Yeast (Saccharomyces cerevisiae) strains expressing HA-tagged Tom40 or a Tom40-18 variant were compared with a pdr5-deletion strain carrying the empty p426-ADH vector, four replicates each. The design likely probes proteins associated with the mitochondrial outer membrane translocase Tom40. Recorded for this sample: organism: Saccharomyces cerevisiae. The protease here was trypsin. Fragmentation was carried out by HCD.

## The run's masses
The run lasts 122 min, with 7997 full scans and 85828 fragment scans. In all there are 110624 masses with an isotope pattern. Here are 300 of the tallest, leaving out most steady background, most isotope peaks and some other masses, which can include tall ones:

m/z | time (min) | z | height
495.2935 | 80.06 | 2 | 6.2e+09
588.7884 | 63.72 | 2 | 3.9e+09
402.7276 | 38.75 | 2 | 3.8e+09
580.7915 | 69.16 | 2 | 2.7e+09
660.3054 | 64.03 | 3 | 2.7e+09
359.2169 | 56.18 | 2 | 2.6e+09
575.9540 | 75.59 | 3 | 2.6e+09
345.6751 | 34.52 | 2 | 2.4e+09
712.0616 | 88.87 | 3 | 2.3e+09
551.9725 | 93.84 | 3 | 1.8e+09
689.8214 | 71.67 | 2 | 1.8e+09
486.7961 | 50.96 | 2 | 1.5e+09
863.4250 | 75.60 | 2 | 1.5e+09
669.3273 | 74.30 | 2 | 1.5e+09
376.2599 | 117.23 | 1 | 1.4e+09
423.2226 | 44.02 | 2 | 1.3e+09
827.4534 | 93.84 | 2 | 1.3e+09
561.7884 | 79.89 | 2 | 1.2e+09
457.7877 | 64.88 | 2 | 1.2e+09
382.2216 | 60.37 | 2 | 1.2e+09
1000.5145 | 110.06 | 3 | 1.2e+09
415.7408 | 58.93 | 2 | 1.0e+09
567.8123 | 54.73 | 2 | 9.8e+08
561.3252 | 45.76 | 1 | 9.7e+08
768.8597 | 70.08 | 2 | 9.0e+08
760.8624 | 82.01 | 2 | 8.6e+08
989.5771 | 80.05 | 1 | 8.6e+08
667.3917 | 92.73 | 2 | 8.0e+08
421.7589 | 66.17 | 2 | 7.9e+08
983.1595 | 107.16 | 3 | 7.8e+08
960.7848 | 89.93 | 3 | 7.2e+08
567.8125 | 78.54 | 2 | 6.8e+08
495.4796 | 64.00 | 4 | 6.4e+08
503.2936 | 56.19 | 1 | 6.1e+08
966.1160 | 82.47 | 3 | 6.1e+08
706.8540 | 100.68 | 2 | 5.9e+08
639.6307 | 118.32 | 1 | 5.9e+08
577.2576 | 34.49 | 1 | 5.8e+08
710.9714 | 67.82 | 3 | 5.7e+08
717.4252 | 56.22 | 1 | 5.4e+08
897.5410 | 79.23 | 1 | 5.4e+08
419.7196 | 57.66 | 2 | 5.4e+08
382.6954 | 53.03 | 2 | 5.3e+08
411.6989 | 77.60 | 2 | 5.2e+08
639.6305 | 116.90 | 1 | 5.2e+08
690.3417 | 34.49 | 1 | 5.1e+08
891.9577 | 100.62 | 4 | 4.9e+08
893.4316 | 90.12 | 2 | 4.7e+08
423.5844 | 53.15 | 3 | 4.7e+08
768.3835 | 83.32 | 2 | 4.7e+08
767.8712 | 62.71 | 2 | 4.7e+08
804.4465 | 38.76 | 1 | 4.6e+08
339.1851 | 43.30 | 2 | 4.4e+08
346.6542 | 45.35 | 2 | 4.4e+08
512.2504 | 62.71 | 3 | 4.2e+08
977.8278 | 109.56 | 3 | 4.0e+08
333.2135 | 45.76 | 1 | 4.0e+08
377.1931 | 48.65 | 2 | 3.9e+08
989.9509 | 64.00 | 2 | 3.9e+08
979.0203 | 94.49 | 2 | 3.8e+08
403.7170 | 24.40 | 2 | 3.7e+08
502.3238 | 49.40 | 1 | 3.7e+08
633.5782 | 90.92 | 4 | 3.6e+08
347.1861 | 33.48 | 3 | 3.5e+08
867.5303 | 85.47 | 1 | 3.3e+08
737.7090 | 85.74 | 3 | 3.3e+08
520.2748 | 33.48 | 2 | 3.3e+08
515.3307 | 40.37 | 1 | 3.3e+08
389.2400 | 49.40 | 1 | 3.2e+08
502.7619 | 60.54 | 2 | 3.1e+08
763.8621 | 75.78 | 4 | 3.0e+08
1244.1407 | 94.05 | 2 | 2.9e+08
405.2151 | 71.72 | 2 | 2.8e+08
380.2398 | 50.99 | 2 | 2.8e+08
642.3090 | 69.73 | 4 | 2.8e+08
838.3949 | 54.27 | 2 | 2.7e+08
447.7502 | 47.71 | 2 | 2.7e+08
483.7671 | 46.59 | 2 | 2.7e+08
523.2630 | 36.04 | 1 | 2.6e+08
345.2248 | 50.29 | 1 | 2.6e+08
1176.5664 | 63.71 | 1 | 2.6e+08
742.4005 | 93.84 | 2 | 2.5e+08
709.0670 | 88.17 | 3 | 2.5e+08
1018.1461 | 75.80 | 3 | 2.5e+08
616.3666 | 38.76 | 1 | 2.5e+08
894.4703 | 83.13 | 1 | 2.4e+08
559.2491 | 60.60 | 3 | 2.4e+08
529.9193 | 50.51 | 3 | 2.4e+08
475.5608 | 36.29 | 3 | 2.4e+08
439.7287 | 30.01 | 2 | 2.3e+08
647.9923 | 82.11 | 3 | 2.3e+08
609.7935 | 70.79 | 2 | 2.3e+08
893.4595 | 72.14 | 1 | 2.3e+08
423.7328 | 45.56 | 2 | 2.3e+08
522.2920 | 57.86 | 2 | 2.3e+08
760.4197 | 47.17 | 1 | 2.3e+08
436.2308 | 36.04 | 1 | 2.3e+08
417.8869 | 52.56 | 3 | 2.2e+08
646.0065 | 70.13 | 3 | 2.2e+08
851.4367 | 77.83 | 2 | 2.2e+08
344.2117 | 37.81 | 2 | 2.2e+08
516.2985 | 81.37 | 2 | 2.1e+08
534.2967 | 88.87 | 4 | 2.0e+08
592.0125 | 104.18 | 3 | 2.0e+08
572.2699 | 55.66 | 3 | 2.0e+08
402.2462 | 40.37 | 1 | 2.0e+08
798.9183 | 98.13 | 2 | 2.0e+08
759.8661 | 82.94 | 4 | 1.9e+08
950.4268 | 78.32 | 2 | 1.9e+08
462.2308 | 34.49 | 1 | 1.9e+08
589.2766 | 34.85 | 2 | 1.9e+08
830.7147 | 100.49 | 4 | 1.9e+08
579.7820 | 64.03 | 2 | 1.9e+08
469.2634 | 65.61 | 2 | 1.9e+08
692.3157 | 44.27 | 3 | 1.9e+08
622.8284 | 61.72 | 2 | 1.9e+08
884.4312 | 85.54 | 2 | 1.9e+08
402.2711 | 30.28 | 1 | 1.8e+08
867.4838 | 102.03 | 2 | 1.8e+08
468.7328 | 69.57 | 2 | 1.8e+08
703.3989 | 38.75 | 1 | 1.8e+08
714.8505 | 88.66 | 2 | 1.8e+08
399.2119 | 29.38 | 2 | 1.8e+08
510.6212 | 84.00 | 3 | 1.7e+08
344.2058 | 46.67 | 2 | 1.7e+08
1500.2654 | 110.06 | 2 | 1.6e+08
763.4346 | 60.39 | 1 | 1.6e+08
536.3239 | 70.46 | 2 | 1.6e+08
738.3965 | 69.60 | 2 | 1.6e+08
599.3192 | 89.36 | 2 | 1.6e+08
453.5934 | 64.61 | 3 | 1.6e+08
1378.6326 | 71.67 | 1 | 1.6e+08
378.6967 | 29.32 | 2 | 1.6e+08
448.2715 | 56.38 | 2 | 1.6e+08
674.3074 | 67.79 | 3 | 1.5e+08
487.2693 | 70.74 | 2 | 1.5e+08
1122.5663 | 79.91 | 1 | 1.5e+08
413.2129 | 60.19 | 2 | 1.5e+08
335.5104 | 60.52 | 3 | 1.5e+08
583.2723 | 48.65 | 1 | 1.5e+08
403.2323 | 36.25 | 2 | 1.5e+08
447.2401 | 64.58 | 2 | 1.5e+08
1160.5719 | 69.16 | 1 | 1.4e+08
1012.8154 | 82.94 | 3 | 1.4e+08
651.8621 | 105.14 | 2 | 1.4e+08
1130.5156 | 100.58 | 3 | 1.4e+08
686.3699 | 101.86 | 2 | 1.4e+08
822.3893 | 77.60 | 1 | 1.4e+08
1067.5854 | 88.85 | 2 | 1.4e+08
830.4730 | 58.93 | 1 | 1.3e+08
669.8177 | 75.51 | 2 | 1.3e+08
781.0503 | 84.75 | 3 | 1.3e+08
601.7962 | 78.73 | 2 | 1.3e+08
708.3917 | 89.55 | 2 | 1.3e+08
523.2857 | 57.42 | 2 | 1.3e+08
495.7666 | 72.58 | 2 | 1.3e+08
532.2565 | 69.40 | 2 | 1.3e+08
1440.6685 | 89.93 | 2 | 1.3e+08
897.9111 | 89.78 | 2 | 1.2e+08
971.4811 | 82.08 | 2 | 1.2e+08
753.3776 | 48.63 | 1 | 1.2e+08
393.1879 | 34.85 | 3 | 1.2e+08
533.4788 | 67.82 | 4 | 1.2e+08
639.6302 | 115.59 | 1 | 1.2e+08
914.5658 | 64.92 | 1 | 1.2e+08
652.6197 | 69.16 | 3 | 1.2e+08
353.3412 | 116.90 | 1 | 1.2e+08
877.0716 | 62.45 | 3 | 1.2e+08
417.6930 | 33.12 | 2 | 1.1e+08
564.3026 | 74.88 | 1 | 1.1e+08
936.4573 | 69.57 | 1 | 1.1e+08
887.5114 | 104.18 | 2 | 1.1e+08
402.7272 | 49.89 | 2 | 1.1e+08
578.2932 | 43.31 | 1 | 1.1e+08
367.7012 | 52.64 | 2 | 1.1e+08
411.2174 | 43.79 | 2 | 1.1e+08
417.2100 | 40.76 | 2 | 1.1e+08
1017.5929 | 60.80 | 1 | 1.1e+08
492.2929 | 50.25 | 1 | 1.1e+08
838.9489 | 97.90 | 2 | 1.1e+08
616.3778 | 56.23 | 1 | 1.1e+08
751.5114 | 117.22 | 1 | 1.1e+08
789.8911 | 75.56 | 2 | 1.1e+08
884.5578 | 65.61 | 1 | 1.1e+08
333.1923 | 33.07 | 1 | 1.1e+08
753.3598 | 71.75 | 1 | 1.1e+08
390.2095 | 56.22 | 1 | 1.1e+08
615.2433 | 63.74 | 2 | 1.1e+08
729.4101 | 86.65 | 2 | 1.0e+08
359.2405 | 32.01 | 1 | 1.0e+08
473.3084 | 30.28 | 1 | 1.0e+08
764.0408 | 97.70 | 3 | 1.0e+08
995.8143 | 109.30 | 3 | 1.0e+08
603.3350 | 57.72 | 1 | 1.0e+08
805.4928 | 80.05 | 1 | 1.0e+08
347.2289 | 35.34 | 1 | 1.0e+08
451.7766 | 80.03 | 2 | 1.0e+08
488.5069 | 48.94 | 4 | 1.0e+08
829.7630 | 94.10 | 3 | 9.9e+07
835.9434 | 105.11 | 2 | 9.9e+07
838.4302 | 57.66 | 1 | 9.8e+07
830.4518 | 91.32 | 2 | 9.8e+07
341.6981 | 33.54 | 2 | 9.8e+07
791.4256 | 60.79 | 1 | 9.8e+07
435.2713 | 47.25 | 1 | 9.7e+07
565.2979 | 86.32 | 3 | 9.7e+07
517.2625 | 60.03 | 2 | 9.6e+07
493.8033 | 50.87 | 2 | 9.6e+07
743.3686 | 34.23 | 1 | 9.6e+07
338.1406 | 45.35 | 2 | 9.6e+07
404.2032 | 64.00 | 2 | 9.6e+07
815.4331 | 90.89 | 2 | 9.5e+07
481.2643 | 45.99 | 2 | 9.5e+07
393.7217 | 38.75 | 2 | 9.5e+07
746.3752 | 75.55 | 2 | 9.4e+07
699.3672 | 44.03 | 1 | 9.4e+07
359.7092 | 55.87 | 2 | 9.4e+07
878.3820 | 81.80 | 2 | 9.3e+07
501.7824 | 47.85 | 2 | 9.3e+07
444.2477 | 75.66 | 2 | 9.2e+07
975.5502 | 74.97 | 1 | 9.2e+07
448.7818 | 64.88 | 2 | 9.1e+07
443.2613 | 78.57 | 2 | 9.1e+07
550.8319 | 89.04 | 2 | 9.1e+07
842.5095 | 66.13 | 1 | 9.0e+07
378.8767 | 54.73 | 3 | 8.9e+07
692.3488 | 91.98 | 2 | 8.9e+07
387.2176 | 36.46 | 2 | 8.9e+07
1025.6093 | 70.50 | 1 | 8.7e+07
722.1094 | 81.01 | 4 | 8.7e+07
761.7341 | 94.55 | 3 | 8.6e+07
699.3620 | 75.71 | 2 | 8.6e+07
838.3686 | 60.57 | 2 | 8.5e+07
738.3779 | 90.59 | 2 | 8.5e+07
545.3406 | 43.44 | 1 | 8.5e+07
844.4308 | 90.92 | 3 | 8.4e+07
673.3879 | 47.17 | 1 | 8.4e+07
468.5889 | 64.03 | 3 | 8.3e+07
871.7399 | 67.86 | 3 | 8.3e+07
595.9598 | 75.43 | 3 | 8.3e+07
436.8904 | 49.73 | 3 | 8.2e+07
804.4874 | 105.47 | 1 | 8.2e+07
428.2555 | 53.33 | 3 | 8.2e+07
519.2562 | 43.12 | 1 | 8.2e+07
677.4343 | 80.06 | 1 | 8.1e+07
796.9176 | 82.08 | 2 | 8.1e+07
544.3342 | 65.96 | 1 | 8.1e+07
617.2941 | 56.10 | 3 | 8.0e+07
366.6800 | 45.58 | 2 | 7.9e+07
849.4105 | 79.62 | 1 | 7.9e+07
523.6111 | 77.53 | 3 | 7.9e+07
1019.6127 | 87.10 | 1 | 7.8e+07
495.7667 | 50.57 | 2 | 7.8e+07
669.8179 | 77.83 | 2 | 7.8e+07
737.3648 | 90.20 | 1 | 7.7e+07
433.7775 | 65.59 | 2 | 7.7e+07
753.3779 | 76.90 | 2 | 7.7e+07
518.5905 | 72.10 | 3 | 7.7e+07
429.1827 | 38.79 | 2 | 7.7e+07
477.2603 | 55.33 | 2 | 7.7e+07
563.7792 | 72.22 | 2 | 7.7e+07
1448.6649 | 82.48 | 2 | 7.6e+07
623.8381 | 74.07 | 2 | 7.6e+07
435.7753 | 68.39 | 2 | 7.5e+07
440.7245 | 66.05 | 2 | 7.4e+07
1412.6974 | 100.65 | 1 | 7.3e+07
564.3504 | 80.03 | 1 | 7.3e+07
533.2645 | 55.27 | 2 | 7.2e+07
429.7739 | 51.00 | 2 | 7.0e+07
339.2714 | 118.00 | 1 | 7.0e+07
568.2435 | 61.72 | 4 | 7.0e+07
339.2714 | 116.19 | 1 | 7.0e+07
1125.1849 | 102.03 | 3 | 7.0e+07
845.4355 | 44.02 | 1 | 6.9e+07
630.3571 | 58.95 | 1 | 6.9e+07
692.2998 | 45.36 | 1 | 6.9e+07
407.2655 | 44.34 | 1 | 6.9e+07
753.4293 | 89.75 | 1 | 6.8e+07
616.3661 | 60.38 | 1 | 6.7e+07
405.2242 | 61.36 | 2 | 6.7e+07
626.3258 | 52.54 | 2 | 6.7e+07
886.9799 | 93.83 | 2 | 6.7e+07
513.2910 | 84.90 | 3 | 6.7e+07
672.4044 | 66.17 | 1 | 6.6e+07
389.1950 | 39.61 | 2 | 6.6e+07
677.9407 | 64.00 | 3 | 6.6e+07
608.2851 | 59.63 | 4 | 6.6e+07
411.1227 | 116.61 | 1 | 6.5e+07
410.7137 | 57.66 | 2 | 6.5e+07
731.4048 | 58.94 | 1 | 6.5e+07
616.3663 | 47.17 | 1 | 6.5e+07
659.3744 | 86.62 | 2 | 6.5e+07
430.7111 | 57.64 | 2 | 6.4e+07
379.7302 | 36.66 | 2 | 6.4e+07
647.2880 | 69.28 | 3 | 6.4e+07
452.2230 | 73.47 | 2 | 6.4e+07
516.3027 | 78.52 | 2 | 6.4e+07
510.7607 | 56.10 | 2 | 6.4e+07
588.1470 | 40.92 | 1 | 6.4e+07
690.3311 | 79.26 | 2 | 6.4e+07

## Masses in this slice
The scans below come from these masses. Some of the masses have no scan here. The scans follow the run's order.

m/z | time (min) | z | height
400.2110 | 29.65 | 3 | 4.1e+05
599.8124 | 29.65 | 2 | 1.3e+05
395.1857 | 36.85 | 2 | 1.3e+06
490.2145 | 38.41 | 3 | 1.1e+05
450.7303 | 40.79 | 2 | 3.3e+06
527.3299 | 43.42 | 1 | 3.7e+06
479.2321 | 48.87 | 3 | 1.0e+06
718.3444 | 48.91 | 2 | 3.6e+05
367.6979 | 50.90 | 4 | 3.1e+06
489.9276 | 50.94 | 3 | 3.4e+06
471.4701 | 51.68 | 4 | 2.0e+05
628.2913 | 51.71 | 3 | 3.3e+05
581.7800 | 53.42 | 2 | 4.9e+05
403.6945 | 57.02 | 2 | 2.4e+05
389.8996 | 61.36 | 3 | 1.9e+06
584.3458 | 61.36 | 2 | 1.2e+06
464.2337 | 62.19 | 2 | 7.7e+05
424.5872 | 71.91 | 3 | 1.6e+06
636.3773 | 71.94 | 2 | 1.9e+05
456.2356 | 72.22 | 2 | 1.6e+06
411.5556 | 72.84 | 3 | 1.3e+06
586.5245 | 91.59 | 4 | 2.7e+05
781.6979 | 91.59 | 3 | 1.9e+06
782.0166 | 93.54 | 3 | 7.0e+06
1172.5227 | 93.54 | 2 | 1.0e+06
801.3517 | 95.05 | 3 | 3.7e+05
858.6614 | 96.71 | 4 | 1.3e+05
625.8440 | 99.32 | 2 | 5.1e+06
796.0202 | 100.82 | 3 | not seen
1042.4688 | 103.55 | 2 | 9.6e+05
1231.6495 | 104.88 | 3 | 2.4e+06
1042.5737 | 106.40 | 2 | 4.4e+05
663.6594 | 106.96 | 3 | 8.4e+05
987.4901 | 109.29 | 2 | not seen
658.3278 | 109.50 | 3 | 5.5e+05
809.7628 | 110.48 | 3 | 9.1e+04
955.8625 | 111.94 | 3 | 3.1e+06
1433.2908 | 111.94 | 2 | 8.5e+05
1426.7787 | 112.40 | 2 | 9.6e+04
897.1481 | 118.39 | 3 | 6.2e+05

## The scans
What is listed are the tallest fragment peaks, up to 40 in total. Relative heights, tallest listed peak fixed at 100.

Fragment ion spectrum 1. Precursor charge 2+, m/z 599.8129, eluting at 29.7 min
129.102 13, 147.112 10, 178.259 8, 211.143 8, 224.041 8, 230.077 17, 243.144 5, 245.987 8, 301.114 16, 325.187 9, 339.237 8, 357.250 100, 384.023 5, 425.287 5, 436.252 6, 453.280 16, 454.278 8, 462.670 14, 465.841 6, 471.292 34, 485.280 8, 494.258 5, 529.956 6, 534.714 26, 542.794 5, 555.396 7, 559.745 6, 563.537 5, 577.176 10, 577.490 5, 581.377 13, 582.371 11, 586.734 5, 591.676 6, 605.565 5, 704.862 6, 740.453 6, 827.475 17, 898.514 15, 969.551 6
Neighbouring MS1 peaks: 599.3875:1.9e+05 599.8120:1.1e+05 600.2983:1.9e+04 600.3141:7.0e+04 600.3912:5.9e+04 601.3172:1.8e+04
Assignments: y(1)-H2O 129.102; y(1) 147.112; b(2) 230.077; b(3) 301.114; y(10) 2+ 485.280; y(11) 2+ 542.794; y(7) 740.453; y(8) 827.475; y(9) 898.514; y(10) 969.551
Peptide: NDAASAGHISKK
Estimated probability: 99%

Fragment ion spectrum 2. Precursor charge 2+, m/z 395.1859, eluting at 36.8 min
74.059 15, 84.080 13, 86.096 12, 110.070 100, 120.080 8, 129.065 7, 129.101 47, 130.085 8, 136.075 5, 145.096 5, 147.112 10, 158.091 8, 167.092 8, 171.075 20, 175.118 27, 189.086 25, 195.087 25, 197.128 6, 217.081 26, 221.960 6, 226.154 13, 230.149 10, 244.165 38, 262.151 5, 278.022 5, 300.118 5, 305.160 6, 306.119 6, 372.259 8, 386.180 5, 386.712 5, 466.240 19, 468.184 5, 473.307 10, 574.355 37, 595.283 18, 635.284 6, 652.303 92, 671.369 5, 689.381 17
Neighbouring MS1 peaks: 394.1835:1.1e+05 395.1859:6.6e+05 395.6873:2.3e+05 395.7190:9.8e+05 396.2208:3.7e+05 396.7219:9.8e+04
Assignments: Imm-H 110.070; Imm-F 120.080; y(1)-NH3 158.091; a(2) 167.092; y(1) 175.118; b(2) 195.087; y(2)-NH3 305.160; b(3)-H2O 306.119; prec-H2O 2+ 386.180; y(4) 466.240; b(5) 468.184; y(5) 595.283; y(6)-NH3 635.284; y(6) 652.303
Peptide: HGEGSFR
Estimated probability: 99%

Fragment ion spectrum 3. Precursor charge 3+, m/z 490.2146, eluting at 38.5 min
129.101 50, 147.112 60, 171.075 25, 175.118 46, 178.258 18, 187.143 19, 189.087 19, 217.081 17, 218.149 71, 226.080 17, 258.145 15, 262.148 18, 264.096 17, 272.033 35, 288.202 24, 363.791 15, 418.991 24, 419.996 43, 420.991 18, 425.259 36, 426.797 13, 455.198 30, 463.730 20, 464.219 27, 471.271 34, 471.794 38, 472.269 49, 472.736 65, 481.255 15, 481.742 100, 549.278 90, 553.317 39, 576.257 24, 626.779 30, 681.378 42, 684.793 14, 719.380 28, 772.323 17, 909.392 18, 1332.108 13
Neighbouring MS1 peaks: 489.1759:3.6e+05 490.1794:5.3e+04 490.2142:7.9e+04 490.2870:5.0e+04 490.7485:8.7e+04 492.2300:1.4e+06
Assignments: y(1) 175.118; a(2) 189.087; b(2) 217.081; y(7) 2+ 455.198; y(9) 2+ 576.257; y(10) 2+ 626.779; y(6) 772.323; y(7) 909.392
Peptide: TDTIEHDESHER
Estimated probability: 90%

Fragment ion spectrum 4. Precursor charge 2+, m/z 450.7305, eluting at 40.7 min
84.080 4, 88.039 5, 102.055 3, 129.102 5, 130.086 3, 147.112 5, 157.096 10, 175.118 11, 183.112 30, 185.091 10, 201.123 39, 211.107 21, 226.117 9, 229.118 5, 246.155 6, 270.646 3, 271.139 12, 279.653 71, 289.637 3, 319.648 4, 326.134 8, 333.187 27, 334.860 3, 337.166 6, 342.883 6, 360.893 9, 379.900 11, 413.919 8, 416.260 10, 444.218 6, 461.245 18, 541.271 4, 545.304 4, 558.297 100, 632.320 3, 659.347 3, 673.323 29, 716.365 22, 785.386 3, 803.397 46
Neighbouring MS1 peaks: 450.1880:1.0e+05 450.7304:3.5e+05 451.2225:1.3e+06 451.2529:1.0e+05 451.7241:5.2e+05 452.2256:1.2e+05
Assignments: Imm-E 102.055; a(2) 157.096; y(1) 175.118; b(2) 185.091; y(4) 416.260; y(5) 545.304; y(6) 659.347; y(7) 716.365; y(8)-H2O 785.386; y(8) 803.397
Peptide: PSGNEGAIR
Estimated probability: 90%
Further peaks fit a co-eluting peptide: EVDPQSAR (2+, m/z 451.22): b(2) 229.118; y(2) 246.155; y(3) 333.187; y(4) 461.245; y(5) 558.297; y(6) 673.323

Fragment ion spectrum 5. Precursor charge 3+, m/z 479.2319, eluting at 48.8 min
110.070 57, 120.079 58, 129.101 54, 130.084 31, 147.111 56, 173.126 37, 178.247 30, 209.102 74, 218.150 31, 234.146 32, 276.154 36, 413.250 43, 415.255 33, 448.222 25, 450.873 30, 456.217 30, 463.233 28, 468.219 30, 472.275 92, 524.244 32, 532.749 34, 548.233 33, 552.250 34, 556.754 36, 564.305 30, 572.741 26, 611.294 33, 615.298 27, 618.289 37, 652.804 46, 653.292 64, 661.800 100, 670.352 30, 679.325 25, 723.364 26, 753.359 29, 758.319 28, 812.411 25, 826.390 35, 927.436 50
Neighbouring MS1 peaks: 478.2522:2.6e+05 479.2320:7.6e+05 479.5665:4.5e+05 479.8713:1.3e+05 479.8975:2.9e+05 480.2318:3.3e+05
Assignments: Imm-H 110.070; Imm-F 120.079; y(1)-H2O 129.101; y(1)-NH3 130.084; y(1) 147.111; a(2) 173.126; y(2) 234.146; y(9)-NH3 2+ 524.244; y(9) 2+ 532.749; y(5) 564.305; y(11) 2+ 618.289; y(12)-H2O 2+ 652.804; y(12)-NH3 2+ 653.292; y(12) 2+ 661.800; y(6) 679.325; y(7) 826.390; y(8) 927.436
Peptide: LSGNHTFDTTQSK
Estimated probability: 99%

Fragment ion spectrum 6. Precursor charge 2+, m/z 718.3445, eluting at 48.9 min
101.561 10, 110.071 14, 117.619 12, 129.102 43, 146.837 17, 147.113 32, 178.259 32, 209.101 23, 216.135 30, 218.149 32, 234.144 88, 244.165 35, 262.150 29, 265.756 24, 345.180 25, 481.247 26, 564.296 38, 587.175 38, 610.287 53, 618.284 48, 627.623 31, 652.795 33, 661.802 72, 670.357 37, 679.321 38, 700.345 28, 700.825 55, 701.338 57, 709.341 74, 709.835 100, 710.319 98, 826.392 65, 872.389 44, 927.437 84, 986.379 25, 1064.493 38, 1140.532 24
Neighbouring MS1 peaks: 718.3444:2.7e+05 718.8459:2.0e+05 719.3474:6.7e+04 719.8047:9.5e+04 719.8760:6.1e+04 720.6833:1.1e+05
The same neutral mass as scan 5, at another charge and at about the same time. The peaks in common include that scan's y(1), y(2), y(5), y(6), y(7), y(8), y(11) 2+ and y(12) 2+.
Assignments: Imm-H 110.071; y(1)-H2O 129.102; y(1) 147.113; y(2)-H2O 216.135; y(2) 234.144; y(3)-NH3 345.180; y(5) 564.296; b(6) 610.287; y(11) 2+ 618.284; y(12)-H2O 2+ 652.795; y(12) 2+ 661.802; y(6) 679.321; prec-H2O 2+ 709.341; prec-NH3 2+ 709.835; y(7) 826.392; b(8) 872.389; y(8) 927.437; y(9) 1064.493
Peptide: LSGNHTFDTTQSK
Estimated probability: 99%

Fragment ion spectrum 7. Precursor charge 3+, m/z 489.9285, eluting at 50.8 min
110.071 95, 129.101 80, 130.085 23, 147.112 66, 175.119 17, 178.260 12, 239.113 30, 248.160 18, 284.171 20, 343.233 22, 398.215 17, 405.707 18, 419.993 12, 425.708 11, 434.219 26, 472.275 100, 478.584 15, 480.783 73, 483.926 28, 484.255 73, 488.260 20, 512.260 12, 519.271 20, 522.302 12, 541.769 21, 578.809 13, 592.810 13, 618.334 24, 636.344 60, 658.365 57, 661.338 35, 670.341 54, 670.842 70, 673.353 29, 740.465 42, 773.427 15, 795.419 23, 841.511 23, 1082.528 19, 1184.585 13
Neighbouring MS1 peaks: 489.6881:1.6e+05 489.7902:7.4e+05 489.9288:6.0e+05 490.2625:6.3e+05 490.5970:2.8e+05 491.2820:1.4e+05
Assignments: Imm-H 110.071; y(1)-H2O 129.101; y(1)-NH3 130.085; y(1) 147.112; y(2) 284.171; y(7) 2+ 398.215; b(8) 2+ 405.707; b(9)-NH3 2+ 425.708; b(9) 2+ 434.219; prec-H2O 3+ 483.926; prec-NH3 3+ 484.255; y(4) 488.260; b(11) 2+ 519.271; y(10) 2+ 541.769; b(12) 2+ 592.810; y(6) 658.365; b(13) 2+ 661.338; y(13) 2+ 670.341; y(13) 2+ 13C 670.842; b(7) 673.353; y(7) 795.419; y(10) 1082.528; b(12) 1184.585
Peptide: KGSISAEHGIGFHK
Estimated probability: 99%

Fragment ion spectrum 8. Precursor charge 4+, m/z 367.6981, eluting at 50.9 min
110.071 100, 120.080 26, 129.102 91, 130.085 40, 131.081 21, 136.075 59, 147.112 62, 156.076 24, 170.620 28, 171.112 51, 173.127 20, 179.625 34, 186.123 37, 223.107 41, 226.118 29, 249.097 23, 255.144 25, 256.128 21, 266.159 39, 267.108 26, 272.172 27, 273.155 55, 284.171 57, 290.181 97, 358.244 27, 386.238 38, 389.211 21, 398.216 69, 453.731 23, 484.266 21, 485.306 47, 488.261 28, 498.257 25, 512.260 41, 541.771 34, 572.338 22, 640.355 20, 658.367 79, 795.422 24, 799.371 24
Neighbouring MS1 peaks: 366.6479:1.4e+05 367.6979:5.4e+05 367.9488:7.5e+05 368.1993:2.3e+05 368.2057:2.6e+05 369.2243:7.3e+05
Same neutral mass as scan 7, at another charge and at about the same time. Shared peaks include that scan's y(1), y(2), y(4), y(6), y(7), y(7) 2+ and y(10) 2+.
Assignments: Imm-H 110.071; Imm-F 120.080; y(1)-H2O 129.102; y(1)-NH3 130.085; y(1) 147.112; internal-GI 171.112; b(2) 186.123; internal-EH-H2O 249.097; b(3)-H2O 255.144; b(3)-NH3 256.128; y(2)-H2O 266.159; internal-EH 267.108; b(3) 273.155; y(2) 284.171; a(4) 358.244; b(4) 386.238; y(7) 2+ 398.216; y(8)-H2O 2+ 453.731; y(4) 488.261; y(9) 2+ 498.257; y(10) 2+ 541.771; y(6) 658.367; y(7) 795.422
Peptide: KGSISAEHGIGFHK
Estimated probability: 99%

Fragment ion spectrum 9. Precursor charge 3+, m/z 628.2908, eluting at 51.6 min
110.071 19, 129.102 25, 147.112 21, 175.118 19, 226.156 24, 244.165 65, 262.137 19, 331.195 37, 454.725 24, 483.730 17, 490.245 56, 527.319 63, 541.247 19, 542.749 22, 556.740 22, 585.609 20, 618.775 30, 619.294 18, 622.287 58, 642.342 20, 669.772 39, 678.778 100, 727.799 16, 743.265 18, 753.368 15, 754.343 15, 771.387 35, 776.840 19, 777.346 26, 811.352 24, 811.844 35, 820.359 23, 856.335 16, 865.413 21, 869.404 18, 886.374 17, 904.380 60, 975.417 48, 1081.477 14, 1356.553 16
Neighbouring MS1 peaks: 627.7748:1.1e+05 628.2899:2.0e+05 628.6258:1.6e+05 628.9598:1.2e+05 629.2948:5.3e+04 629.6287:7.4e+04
Assignments: Imm-H 110.071; y(1)-H2O 129.102; y(1) 147.112; y(2)-H2O 226.156; y(2) 244.165; y(3) 331.195; y(8) 2+ 454.725; y(9) 2+ 490.245; y(5) 527.319; b(9) 2+ 556.740; prec-H2O 3+ 622.287; y(6) 642.342; b(11)-H2O 2+ 669.772; b(11) 2+ 678.778; y(7)-H2O 753.368; y(7) 771.387; b(13) 2+ 776.840; y(13) 2+ 777.346; b(14)-H2O 2+ 811.352; b(14)-NH3 2+ 811.844; b(14) 2+ 820.359; b(7)-H2O 886.374; b(7) 904.380; b(8) 975.417; b(11) 1356.553
Peptide: ESLC[+71.0371]REDAHEDPVSPK
Estimated probability: 90%

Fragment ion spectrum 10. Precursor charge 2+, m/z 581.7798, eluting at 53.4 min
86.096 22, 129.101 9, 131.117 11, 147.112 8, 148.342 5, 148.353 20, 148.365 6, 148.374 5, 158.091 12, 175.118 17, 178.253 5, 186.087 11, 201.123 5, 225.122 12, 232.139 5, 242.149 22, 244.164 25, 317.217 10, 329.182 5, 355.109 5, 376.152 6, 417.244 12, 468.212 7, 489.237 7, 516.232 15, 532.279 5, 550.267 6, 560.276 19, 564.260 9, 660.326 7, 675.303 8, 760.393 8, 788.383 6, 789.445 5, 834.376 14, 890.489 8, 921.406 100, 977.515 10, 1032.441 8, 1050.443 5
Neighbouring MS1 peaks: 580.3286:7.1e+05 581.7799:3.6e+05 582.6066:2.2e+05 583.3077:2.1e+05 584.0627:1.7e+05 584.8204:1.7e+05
Assignments: Imm-L/I 86.096; y(1)-NH3 158.091; y(1) 175.118; b(2)-NH3 225.122; b(2) 242.149; b(3) 329.182; y(3) 417.244; y(8)-H2O 2+ 516.232; y(4) 532.279; y(5) 660.326; y(6) 834.376; y(7) 921.406; y(8)-NH3 1032.441
Peptide: IQSC[+71.0371]QDLER
Estimated probability: 90%

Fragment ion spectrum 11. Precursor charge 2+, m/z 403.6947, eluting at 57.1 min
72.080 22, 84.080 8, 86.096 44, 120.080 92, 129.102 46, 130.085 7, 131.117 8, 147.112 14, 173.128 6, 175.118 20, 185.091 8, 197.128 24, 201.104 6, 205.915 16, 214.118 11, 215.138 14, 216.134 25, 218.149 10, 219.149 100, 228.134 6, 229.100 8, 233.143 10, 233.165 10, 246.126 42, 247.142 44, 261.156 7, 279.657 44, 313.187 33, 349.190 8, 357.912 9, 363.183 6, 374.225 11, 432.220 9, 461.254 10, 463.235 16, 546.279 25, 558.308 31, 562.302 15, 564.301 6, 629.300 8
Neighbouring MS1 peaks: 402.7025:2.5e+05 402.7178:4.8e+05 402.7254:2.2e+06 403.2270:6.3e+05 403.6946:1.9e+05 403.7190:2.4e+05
Assignments: Imm-L/I 86.096; y(1) 175.118; b(2) 228.134; y(4) 432.220; y(6)-CH4SO 629.300
Peptide: INM[+15.9949]AADR
Estimated probability: 45%
Not ruled out: QTNNAMK [5%]
More than one peptide fits the precursor and some of the fragments.

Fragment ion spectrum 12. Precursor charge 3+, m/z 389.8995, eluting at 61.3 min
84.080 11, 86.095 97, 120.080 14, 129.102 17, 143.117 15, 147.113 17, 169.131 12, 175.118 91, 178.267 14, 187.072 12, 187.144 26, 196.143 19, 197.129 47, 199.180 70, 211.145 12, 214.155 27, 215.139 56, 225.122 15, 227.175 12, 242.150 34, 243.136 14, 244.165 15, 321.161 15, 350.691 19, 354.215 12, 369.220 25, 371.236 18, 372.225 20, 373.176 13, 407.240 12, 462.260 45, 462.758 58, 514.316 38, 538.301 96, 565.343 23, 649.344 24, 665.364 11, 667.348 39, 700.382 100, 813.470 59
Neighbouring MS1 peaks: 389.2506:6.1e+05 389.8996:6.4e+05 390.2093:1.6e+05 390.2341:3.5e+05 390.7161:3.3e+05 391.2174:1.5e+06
Assignments: Imm-K-NH3 84.080; Imm-L/I 86.095; y(1)-H2O 129.102; y(1) 147.113; internal-GE 187.072; a(2) 199.180; internal-LQ-CO 214.155; b(2) 227.175; internal-LQ 242.150; y(2) 244.165; y(6) 2+ 350.691; y(7) 2+ 407.240; y(8)-H2O 2+ 462.260; b(8) 2+ 462.758; y(4) 514.316; y(6) 700.382; y(7) 813.470
Peptide: LLQLGENRPK
Estimated probability: 99%

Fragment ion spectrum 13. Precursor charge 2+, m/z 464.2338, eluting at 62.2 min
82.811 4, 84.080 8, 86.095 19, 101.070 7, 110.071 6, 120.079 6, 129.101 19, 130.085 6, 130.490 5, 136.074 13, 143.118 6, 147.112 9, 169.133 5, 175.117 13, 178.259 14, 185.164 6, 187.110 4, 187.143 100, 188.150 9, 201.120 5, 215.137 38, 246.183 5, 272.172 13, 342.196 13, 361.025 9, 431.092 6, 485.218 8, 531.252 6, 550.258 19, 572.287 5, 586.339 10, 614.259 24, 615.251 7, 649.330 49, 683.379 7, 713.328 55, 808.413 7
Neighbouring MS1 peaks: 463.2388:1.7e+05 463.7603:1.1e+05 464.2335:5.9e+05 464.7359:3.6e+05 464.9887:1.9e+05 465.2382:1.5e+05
Assignments: Imm-L/I 86.095; Imm-Y 136.074; y(1) 175.117; a(2) 187.143; b(2) 215.137; y(3) 485.218; y(4)-CH4SO 550.258; y(4) 614.259; y(5)-CH4SO 649.330; y(5) 713.328; y(6)-H2O 808.413
Peptide: TLVEM[+15.9949]YR
Estimated probability: 95%

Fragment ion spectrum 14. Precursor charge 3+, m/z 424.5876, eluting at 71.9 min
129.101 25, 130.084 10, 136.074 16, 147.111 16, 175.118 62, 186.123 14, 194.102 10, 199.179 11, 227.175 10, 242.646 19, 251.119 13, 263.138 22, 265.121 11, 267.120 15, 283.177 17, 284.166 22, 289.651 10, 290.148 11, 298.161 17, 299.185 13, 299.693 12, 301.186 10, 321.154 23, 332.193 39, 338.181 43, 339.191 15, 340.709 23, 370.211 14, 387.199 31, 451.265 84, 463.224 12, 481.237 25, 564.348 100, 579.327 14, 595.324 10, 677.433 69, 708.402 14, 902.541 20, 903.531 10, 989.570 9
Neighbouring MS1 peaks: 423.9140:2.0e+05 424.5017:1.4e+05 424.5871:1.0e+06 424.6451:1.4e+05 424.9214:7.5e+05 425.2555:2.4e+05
Assignments: Imm-Y 136.074; y(1) 175.118; internal-GK 186.123; internal-LL-CO 199.179; internal-LL 227.175; b(3) 283.177; b(6)-NH3 2+ 289.651; b(6) 2+ 298.161; y(2)-NH3 321.154; y(2) 338.181; b(4) 370.211; y(3) 451.265; y(4) 564.348; y(10)-NH3 2+ 579.327; b(6) 595.324; y(5) 677.433; b(7) 708.402; y(7) 902.541; y(8) 989.570
Peptide: PGKSPQLLIYR
Estimated probability: 99%

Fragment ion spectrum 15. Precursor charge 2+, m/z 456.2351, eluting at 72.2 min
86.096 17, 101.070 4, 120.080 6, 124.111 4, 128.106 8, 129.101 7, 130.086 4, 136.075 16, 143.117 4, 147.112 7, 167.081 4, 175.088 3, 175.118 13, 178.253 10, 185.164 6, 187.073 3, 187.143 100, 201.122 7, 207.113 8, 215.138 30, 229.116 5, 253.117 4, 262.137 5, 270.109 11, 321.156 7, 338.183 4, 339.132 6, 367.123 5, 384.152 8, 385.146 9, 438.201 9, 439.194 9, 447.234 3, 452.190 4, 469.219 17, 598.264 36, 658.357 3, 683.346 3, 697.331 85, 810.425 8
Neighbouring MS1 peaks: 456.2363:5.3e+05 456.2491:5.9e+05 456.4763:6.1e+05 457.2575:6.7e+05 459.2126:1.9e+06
Relative to scan 13, this peptide measures about 16.00 Da lighter. Recurring here: scan 13's b(2) and y(1). Moved by the same mass: scan 13's y(3) to 469.219, y(4) to 598.264, y(5) to 697.331.
Assignments: Imm-L/I 86.096; Imm-Y 136.075; y(1) 175.118; a(2) 187.143; internal-VE-CO 201.122; b(2) 215.138; internal-VE 229.116; y(2)-NH3 321.156; y(2) 338.183; prec-H2O 2+ 447.234; y(3)-NH3 452.190; y(3) 469.219; y(4) 598.264; y(5) 697.331
Peptide: TLVEMYR
Estimated probability: 99%

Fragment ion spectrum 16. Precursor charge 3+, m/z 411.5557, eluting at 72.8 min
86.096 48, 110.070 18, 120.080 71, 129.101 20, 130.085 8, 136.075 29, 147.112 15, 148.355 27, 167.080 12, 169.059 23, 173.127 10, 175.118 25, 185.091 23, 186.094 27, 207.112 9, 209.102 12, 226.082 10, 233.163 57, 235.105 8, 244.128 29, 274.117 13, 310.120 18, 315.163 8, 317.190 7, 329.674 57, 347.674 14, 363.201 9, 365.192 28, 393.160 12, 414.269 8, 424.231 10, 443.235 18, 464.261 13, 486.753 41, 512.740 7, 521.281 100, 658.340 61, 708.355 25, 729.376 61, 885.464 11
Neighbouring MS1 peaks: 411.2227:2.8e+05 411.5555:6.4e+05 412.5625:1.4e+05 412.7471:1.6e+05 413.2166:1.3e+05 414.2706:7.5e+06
Assignments: Imm-L/I 86.096; Imm-H 110.070; Imm-F 120.080; y(1) 175.118; internal-FS-CO 207.112; internal-AH 209.102; a(2) 233.163; internal-FS 235.105; internal-SGV 244.128; internal-SGVA 315.163; y(3) 317.190; y(6) 2+ 329.674; y(7) 2+ 365.192; y(9) 2+ 443.235; y(4) 464.261; y(10) 2+ 486.753; y(5) 521.281; y(6) 658.340; y(7) 729.376; y(9) 885.464
Peptide: LFSGVAHGFAAR
Estimated probability: 99%

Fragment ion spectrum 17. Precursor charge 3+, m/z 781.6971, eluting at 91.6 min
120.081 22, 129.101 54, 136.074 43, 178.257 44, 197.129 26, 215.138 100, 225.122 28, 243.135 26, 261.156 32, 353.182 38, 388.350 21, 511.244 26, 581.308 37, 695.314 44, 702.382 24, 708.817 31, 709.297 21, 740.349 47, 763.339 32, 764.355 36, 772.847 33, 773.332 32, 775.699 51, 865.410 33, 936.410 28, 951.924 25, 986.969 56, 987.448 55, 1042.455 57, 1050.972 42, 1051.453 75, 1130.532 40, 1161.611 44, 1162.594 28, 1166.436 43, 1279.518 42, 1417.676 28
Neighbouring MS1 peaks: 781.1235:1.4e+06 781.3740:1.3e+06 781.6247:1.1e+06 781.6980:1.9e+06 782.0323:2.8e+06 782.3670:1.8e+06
Assignments: Imm-F 120.081; y(1)-H2O 129.101; Imm-Y 136.074; a(2) 215.138; b(2)-H2O 225.122; b(2) 243.135; y(2) 261.156; b(3)-H2O 353.182; y(4) 511.244; y(11) 2+ 708.817; y(12)-NH3 2+ 764.355; y(12) 2+ 772.847; prec-H2O 3+ 775.699; y(7) 936.410; b(16)-NH3 2+ 951.924; y(16) 2+ 986.969; y(17)-NH3 2+ 1042.455; y(17) 2+ 1050.972; y(8) 1051.453
Peptide: ELQDEAIKHIDDFYDSYNK
Estimated probability: 90%

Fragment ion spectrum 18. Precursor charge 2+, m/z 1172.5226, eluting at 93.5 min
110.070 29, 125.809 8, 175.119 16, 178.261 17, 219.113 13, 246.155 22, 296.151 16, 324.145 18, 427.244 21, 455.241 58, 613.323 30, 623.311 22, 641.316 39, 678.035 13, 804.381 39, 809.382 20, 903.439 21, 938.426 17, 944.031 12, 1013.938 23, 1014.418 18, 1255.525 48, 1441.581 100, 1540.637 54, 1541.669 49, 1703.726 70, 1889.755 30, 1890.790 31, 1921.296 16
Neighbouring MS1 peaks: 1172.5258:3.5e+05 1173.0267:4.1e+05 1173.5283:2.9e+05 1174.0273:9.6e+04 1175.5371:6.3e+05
Assignments: Imm-H 110.070; y(1) 175.119; b(2) 219.113; y(2) 246.155; internal-HW-CO 296.151; internal-HW 324.145; a(4) 427.244; b(4) 455.241; a(5) 613.323; y(5) 623.311; b(5) 641.316; b(6) 804.381; y(7) 809.382; b(7) 903.439; y(8) 938.426; y(17) 2+ 1013.938; y(11) 1255.525; y(13) 1441.581; y(14) 1540.637; y(15) 1703.726
Peptide: AFVHWYVGEGMEEGEFTEAR
Estimated probability: 99%

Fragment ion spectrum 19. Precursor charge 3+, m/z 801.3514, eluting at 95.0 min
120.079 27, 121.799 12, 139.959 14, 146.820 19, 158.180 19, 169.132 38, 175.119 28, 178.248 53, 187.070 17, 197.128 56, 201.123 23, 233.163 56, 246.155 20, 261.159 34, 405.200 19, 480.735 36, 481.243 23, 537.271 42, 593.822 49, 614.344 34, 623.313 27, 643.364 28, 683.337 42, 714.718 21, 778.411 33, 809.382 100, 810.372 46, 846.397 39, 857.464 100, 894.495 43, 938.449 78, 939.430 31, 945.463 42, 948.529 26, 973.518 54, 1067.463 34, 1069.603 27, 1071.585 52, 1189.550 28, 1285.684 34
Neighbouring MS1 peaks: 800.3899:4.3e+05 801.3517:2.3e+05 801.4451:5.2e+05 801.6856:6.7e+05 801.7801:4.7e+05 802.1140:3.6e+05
Assignments: Imm-F 120.079; y(1) 175.119; y(2) 246.155; y(7) 2+ 405.200; y(5) 623.313; b(5) 683.337; y(7) 809.382; b(6) 846.397; b(7) 945.463; y(9) 1067.463
Peptide: [+42.0106]-AFVHWYVGEGM[+15.9949]EEGEFTEAR
Estimated probability: 30%

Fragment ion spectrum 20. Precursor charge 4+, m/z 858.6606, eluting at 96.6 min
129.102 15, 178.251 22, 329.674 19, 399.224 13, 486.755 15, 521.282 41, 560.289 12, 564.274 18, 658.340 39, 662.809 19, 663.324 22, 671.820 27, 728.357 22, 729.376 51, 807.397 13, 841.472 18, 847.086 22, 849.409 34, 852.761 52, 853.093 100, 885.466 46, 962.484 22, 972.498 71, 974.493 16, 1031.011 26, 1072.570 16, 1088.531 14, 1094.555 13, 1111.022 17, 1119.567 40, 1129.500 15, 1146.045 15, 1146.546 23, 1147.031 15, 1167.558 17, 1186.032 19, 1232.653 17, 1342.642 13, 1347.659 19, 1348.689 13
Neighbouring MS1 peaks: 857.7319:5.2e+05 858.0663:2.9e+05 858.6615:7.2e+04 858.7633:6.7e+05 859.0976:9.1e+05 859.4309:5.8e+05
Assignments: y(4) 564.274; y(7) 849.409; y(8) 962.484; y(16) 2+ 974.493; b(21) 2+ 1129.500; b(22) 2+ 1186.032
Peptide: VSHGVFEGSSEEPAALMNHDYIVLGEVYPER
Estimated probability: 60%

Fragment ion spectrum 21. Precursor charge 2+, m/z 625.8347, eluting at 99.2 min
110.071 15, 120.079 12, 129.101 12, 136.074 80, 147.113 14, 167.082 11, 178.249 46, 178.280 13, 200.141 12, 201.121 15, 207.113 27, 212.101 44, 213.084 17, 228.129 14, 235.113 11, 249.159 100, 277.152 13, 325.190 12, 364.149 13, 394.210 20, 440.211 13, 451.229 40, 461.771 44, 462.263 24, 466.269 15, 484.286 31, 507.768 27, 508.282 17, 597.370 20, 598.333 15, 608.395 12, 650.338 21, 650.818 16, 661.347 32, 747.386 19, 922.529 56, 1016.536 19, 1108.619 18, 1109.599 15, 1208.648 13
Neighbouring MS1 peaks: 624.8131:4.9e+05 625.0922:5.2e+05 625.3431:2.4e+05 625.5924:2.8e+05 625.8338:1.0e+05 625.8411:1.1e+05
Assignments: none
Peptide: no peptide assigned

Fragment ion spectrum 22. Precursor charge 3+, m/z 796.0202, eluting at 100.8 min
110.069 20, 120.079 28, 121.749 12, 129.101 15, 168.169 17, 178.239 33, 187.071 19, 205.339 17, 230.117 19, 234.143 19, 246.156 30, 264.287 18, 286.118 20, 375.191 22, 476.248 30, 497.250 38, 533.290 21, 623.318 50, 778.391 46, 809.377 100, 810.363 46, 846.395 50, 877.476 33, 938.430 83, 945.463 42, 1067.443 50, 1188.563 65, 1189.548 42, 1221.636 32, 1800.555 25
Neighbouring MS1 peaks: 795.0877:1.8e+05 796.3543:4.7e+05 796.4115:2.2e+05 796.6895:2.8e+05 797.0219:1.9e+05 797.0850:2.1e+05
Compared with scan 18, this peptide measures about 42.01 Da heavier. Shared peaks include that scan's y(2), y(5), y(7) and y(8). Moved by the same mass: that scan's b(4) to 497.250, b(6) to 846.395, b(7) to 945.463.
Assignments: Imm-H 110.069; Imm-F 120.079; internal-GE 187.071; y(4)-NH3 2+ 230.117; y(2) 246.156; y(4) 476.248; b(4) 497.250; y(5) 623.318; y(7) 809.377; b(6) 846.395; y(8) 938.430; b(7) 945.463; b(10) 1188.563
Peptide: [+42.0106]-AFVHWYVGEGMEEGEFTEAR
Estimated probability: 70%

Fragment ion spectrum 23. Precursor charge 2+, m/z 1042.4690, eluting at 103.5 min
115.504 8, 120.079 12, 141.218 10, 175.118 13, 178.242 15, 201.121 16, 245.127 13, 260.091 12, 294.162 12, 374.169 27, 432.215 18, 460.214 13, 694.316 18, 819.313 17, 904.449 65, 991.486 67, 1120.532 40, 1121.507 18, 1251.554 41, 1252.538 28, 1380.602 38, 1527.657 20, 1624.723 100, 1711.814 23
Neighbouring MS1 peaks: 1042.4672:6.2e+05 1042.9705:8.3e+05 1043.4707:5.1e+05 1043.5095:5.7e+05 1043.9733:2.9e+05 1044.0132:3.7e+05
Assignments: Imm-F 120.079; y(1) 175.118; internal-LS 201.121; internal-PF 245.127; b(3) 260.091; internal-PFE 374.169; y(5) 694.316; y(7) 904.449; y(8) 991.486; y(9) 1120.532; y(10) 1251.554; y(11) 1380.602; y(12) 1527.657; y(13) 1624.723
Peptide: GSDLSPFEMESPLFEENR
Estimated probability: 99%

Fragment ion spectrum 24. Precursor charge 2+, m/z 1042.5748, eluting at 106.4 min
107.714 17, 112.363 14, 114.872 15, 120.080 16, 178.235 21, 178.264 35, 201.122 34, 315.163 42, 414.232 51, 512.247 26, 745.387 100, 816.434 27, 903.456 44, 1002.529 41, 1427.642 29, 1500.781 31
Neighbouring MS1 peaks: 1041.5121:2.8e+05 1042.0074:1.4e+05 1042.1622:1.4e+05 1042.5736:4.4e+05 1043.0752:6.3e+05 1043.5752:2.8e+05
Assignments: b(2) 201.122; b(3) 315.163; b(4) 414.232; internal-PLWD 512.247; y(6) 745.387; y(7) 816.434; y(8) 903.456; y(9) 1002.529
Peptide: SLNVLLQNSIVSAPLWDSK
Estimated probability: 90%

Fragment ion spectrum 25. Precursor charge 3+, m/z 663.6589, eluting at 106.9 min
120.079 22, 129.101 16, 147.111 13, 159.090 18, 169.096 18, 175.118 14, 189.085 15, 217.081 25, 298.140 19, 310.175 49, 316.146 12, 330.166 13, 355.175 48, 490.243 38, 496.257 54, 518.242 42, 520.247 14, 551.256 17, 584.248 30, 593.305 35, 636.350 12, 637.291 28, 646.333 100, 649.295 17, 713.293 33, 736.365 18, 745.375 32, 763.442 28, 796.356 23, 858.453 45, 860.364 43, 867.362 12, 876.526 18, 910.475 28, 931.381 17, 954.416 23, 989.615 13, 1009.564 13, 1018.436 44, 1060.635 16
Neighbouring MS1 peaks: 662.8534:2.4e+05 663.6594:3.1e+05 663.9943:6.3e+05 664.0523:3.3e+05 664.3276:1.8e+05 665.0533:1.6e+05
Assignments: Imm-F 120.079; y(1) 175.118; internal-SEL 330.166; y(4)-CH4SO 520.247; y(4) 584.248; y(5)-CH4SO 649.295; y(5) 713.293; b(7) 745.375; y(6)-CH4SO 796.356; b(8) 858.453; y(6) 860.364; y(7) 931.381; y(8) 1018.436
Peptide: AKSELSEILSAFEFM[+15.9949]DR
Estimated probability: 99%

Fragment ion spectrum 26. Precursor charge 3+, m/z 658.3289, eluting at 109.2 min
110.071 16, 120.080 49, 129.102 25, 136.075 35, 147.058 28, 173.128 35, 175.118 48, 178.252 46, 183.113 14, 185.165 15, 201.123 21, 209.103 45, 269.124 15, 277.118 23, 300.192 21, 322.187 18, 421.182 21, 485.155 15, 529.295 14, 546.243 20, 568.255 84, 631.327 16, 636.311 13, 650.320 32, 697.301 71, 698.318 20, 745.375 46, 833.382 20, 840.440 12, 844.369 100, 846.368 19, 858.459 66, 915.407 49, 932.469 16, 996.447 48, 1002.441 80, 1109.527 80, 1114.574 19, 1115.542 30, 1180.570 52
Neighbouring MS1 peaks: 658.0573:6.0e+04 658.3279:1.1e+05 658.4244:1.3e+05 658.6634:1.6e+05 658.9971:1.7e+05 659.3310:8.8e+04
Against scan 25, this peptide measures about 15.99 Da lighter. The peaks in common include scan 25's b(7), b(8) and y(1). Shifted by that mass: scan 25's y(4) to 568.255, y(5) to 697.301, y(6) to 844.369, y(7) to 915.407, y(8) to 1002.441.
Assignments: Imm-F 120.080; internal-LS-CO 173.128; y(1) 175.118; b(2)-NH3 183.113; internal-LS 201.123; internal-FE 277.118; y(3) 421.182; b(5) 529.295; y(4) 568.255; y(5) 697.301; b(7) 745.375; b(8)-H2O 840.440; y(6) 844.369; b(8) 858.459; y(7) 915.407; y(8) 1002.441
Peptide: AKSELSEILSAFEFMDR
Estimated probability: 99%

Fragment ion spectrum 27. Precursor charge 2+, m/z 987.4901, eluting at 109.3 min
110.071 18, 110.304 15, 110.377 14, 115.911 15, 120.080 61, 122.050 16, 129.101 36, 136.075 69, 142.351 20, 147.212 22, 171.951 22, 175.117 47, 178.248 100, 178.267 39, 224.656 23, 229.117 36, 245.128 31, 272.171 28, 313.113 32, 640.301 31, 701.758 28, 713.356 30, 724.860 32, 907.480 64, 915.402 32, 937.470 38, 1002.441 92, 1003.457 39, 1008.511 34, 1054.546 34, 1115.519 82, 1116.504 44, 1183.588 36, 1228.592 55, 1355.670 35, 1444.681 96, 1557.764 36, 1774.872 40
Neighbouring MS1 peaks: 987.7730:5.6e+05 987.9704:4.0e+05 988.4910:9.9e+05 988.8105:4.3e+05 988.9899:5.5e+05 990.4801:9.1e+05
Assignments: Imm-F 120.080; y(1) 175.117; y(7) 915.402; y(8) 1002.441; y(9) 1115.519; y(10) 1228.592; y(12) 1444.681; y(13) 1557.764
Peptide: AKSELSEILSAFEFMDR with an M+1 precursor
Estimated probability: 90%

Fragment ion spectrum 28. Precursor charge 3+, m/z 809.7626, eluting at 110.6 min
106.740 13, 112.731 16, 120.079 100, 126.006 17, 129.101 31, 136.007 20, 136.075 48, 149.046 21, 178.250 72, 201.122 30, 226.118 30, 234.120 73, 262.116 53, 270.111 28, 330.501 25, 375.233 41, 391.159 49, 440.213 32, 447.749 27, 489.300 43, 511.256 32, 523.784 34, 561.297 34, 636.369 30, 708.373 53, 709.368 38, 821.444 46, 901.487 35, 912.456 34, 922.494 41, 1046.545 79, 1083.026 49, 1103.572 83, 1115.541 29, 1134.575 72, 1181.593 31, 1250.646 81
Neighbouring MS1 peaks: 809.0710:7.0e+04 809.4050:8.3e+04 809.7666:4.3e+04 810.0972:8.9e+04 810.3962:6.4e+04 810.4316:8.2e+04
Assignments: Imm-F 120.079; y(3) 375.233; y(9) 2+ 523.784; y(5) 561.297; y(6) 708.373; y(7) 821.444; y(9) 1046.545; y(10) 1103.572; y(11) 1250.646
Peptide: FTLSTINPGFVFGPQLFADSLR
Estimated probability: 90%

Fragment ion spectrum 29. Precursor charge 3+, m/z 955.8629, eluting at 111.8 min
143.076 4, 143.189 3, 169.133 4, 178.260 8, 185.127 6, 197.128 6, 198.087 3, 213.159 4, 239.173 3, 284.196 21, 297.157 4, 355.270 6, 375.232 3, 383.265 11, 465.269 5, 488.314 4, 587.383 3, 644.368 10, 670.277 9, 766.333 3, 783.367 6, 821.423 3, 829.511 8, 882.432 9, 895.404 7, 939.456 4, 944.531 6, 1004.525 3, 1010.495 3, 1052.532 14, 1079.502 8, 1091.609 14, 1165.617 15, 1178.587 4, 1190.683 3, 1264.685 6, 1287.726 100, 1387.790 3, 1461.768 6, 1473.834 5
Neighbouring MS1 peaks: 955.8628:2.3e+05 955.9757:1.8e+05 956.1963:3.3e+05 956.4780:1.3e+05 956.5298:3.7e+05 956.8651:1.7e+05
Assignments: internal-VP-CO 169.133; b(2) 185.127; internal-VP 197.128; internal-LV 213.159; b(3) 284.196; a(4) 355.270; y(3) 375.232; b(4) 383.265; y(4) 488.314; y(5) 587.383; y(11) 2+ 644.368; y(7) 829.511; y(8) 944.531; b(11) 1052.532; y(9) 1091.609; b(12) 1165.617; y(10) 1190.683; b(13) 1264.685; y(11) 1287.726; b(16)-H2O 1461.768; y(13) 1473.834
Peptide: LAVVPQGGNTDLVGASVPVFDEIVLSLR
Estimated probability: 99%

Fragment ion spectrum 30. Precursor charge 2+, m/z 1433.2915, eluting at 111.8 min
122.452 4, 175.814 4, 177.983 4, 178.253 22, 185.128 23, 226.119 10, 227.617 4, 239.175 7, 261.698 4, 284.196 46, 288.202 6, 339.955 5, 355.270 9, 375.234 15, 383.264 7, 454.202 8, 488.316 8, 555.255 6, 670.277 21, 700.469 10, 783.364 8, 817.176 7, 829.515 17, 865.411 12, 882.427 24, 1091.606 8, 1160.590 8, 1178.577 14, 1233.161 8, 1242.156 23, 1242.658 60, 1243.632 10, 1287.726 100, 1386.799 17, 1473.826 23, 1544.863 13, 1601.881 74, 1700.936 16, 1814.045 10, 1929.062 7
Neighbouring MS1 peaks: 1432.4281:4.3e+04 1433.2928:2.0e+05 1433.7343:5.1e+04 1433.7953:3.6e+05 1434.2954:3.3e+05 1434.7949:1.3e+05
Same neutral mass as scan 29, at another charge and at about the same time. Shared peaks include scan 29's b(3), b(4), y(3), y(4), y(7), y(9), y(11) and y(13).
Assignments: b(2) 185.128; internal-PQ 226.119; b(3) 284.196; y(2) 288.202; a(4) 355.270; y(3) 375.234; b(4) 383.264; internal-PQGGN 454.202; y(4) 488.316; y(6) 700.469; y(7) 829.515; y(9) 1091.606; y(24)-H2O 2+ 1233.161; y(24) 2+ 1242.156; y(24) 2+ 13C 1242.658; y(11) 1287.726; y(12) 1386.799; y(13) 1473.826; y(14) 1544.863; y(15) 1601.881; y(17) 1814.045; y(18) 1929.062
Peptide: LAVVPQGGNTDLVGASVPVFDEIVLSLR
Estimated probability: 99%

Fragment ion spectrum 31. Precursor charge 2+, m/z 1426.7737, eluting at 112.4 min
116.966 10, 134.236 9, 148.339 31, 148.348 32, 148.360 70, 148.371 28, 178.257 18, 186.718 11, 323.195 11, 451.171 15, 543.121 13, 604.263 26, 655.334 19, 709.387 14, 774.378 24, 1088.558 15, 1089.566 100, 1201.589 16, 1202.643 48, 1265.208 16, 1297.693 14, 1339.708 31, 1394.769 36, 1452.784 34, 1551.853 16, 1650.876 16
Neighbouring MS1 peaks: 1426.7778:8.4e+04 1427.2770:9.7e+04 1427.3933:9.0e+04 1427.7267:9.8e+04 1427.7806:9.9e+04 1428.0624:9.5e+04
Assignments: y(10) 1089.566; y(11) 1202.643; y(12) 1339.708; prec-CH4SO 2+ 1394.769; y(13) 1452.784; y(14) 1551.853; b(15) 1650.876
Peptide: FLPAADALLEM[+15.9949]IVLHLPSPVTAQAYR
Estimated probability: 60%

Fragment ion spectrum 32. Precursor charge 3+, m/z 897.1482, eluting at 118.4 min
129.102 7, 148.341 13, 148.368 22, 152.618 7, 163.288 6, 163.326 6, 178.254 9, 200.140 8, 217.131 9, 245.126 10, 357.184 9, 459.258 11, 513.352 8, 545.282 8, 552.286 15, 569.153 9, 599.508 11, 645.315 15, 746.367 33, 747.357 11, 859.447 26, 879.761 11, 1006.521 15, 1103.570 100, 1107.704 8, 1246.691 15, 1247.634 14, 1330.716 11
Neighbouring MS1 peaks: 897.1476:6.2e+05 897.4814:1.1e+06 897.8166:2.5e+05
Assignments: y(1)-H2O 129.102; b(2) 200.140; internal-PF 245.126; y(5) 459.258; y(11) 2+ 552.286; y(7) 645.315; y(8) 746.367; y(9) 859.447; y(10) 1006.521; y(11) 1103.570; y(13) 1330.716
Peptide: AKIELSSTVSTEINLPFITADASGPK
Estimated probability: 90%

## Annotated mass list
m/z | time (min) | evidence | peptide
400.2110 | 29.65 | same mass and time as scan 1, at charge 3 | NDAASAGHISKK
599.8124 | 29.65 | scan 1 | NDAASAGHISKK
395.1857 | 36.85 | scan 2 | HGEGSFR
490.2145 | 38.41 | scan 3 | TDTIEHDESHER
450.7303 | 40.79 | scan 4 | PSGNEGAIR
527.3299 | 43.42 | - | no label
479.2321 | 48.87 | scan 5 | LSGNHTFDTTQSK
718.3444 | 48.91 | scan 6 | LSGNHTFDTTQSK
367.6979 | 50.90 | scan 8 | KGSISAEHGIGFHK
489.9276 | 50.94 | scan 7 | KGSISAEHGIGFHK
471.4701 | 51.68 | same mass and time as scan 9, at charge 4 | ESLC[+71.0371]REDAHEDPVSPK
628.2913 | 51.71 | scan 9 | ESLC[+71.0371]REDAHEDPVSPK
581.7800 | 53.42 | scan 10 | IQSC[+71.0371]QDLER
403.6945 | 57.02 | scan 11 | INM[+15.9949]AADR (only a guess)
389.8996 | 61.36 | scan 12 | LLQLGENRPK
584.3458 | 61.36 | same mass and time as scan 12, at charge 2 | LLQLGENRPK
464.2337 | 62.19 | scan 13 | TLVEM[+15.9949]YR
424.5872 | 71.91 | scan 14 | PGKSPQLLIYR
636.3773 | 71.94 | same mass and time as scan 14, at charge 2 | PGKSPQLLIYR
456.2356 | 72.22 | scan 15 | TLVEMYR
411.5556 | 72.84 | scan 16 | LFSGVAHGFAAR
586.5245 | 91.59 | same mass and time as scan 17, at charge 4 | ELQDEAIKHIDDFYDSYNK
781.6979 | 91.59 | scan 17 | ELQDEAIKHIDDFYDSYNK
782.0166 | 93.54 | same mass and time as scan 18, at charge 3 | AFVHWYVGEGMEEGEFTEAR
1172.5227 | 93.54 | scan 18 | AFVHWYVGEGMEEGEFTEAR
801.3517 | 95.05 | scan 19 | [+42.0106]-AFVHWYVGEGM[+15.9949]EEGEFTEAR (only a guess)
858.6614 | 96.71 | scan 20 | VSHGVFEGSSEEPAALMNHDYIVLGEVYPER (uncertain)
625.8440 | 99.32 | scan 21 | no label
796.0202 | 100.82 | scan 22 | [+42.0106]-AFVHWYVGEGMEEGEFTEAR (uncertain)
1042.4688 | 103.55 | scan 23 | GSDLSPFEMESPLFEENR
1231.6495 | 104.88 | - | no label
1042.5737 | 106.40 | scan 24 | SLNVLLQNSIVSAPLWDSK
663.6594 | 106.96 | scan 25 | AKSELSEILSAFEFM[+15.9949]DR
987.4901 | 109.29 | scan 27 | AKSELSEILSAFEFMDR with an M+1 precursor
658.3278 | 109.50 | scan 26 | AKSELSEILSAFEFMDR
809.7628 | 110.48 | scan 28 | FTLSTINPGFVFGPQLFADSLR
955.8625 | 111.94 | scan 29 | LAVVPQGGNTDLVGASVPVFDEIVLSLR
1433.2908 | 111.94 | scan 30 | LAVVPQGGNTDLVGASVPVFDEIVLSLR
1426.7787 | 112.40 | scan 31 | FLPAADALLEM[+15.9949]IVLHLPSPVTAQAYR (uncertain)
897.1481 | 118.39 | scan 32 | AKIELSSTVSTEINLPFITADASGPK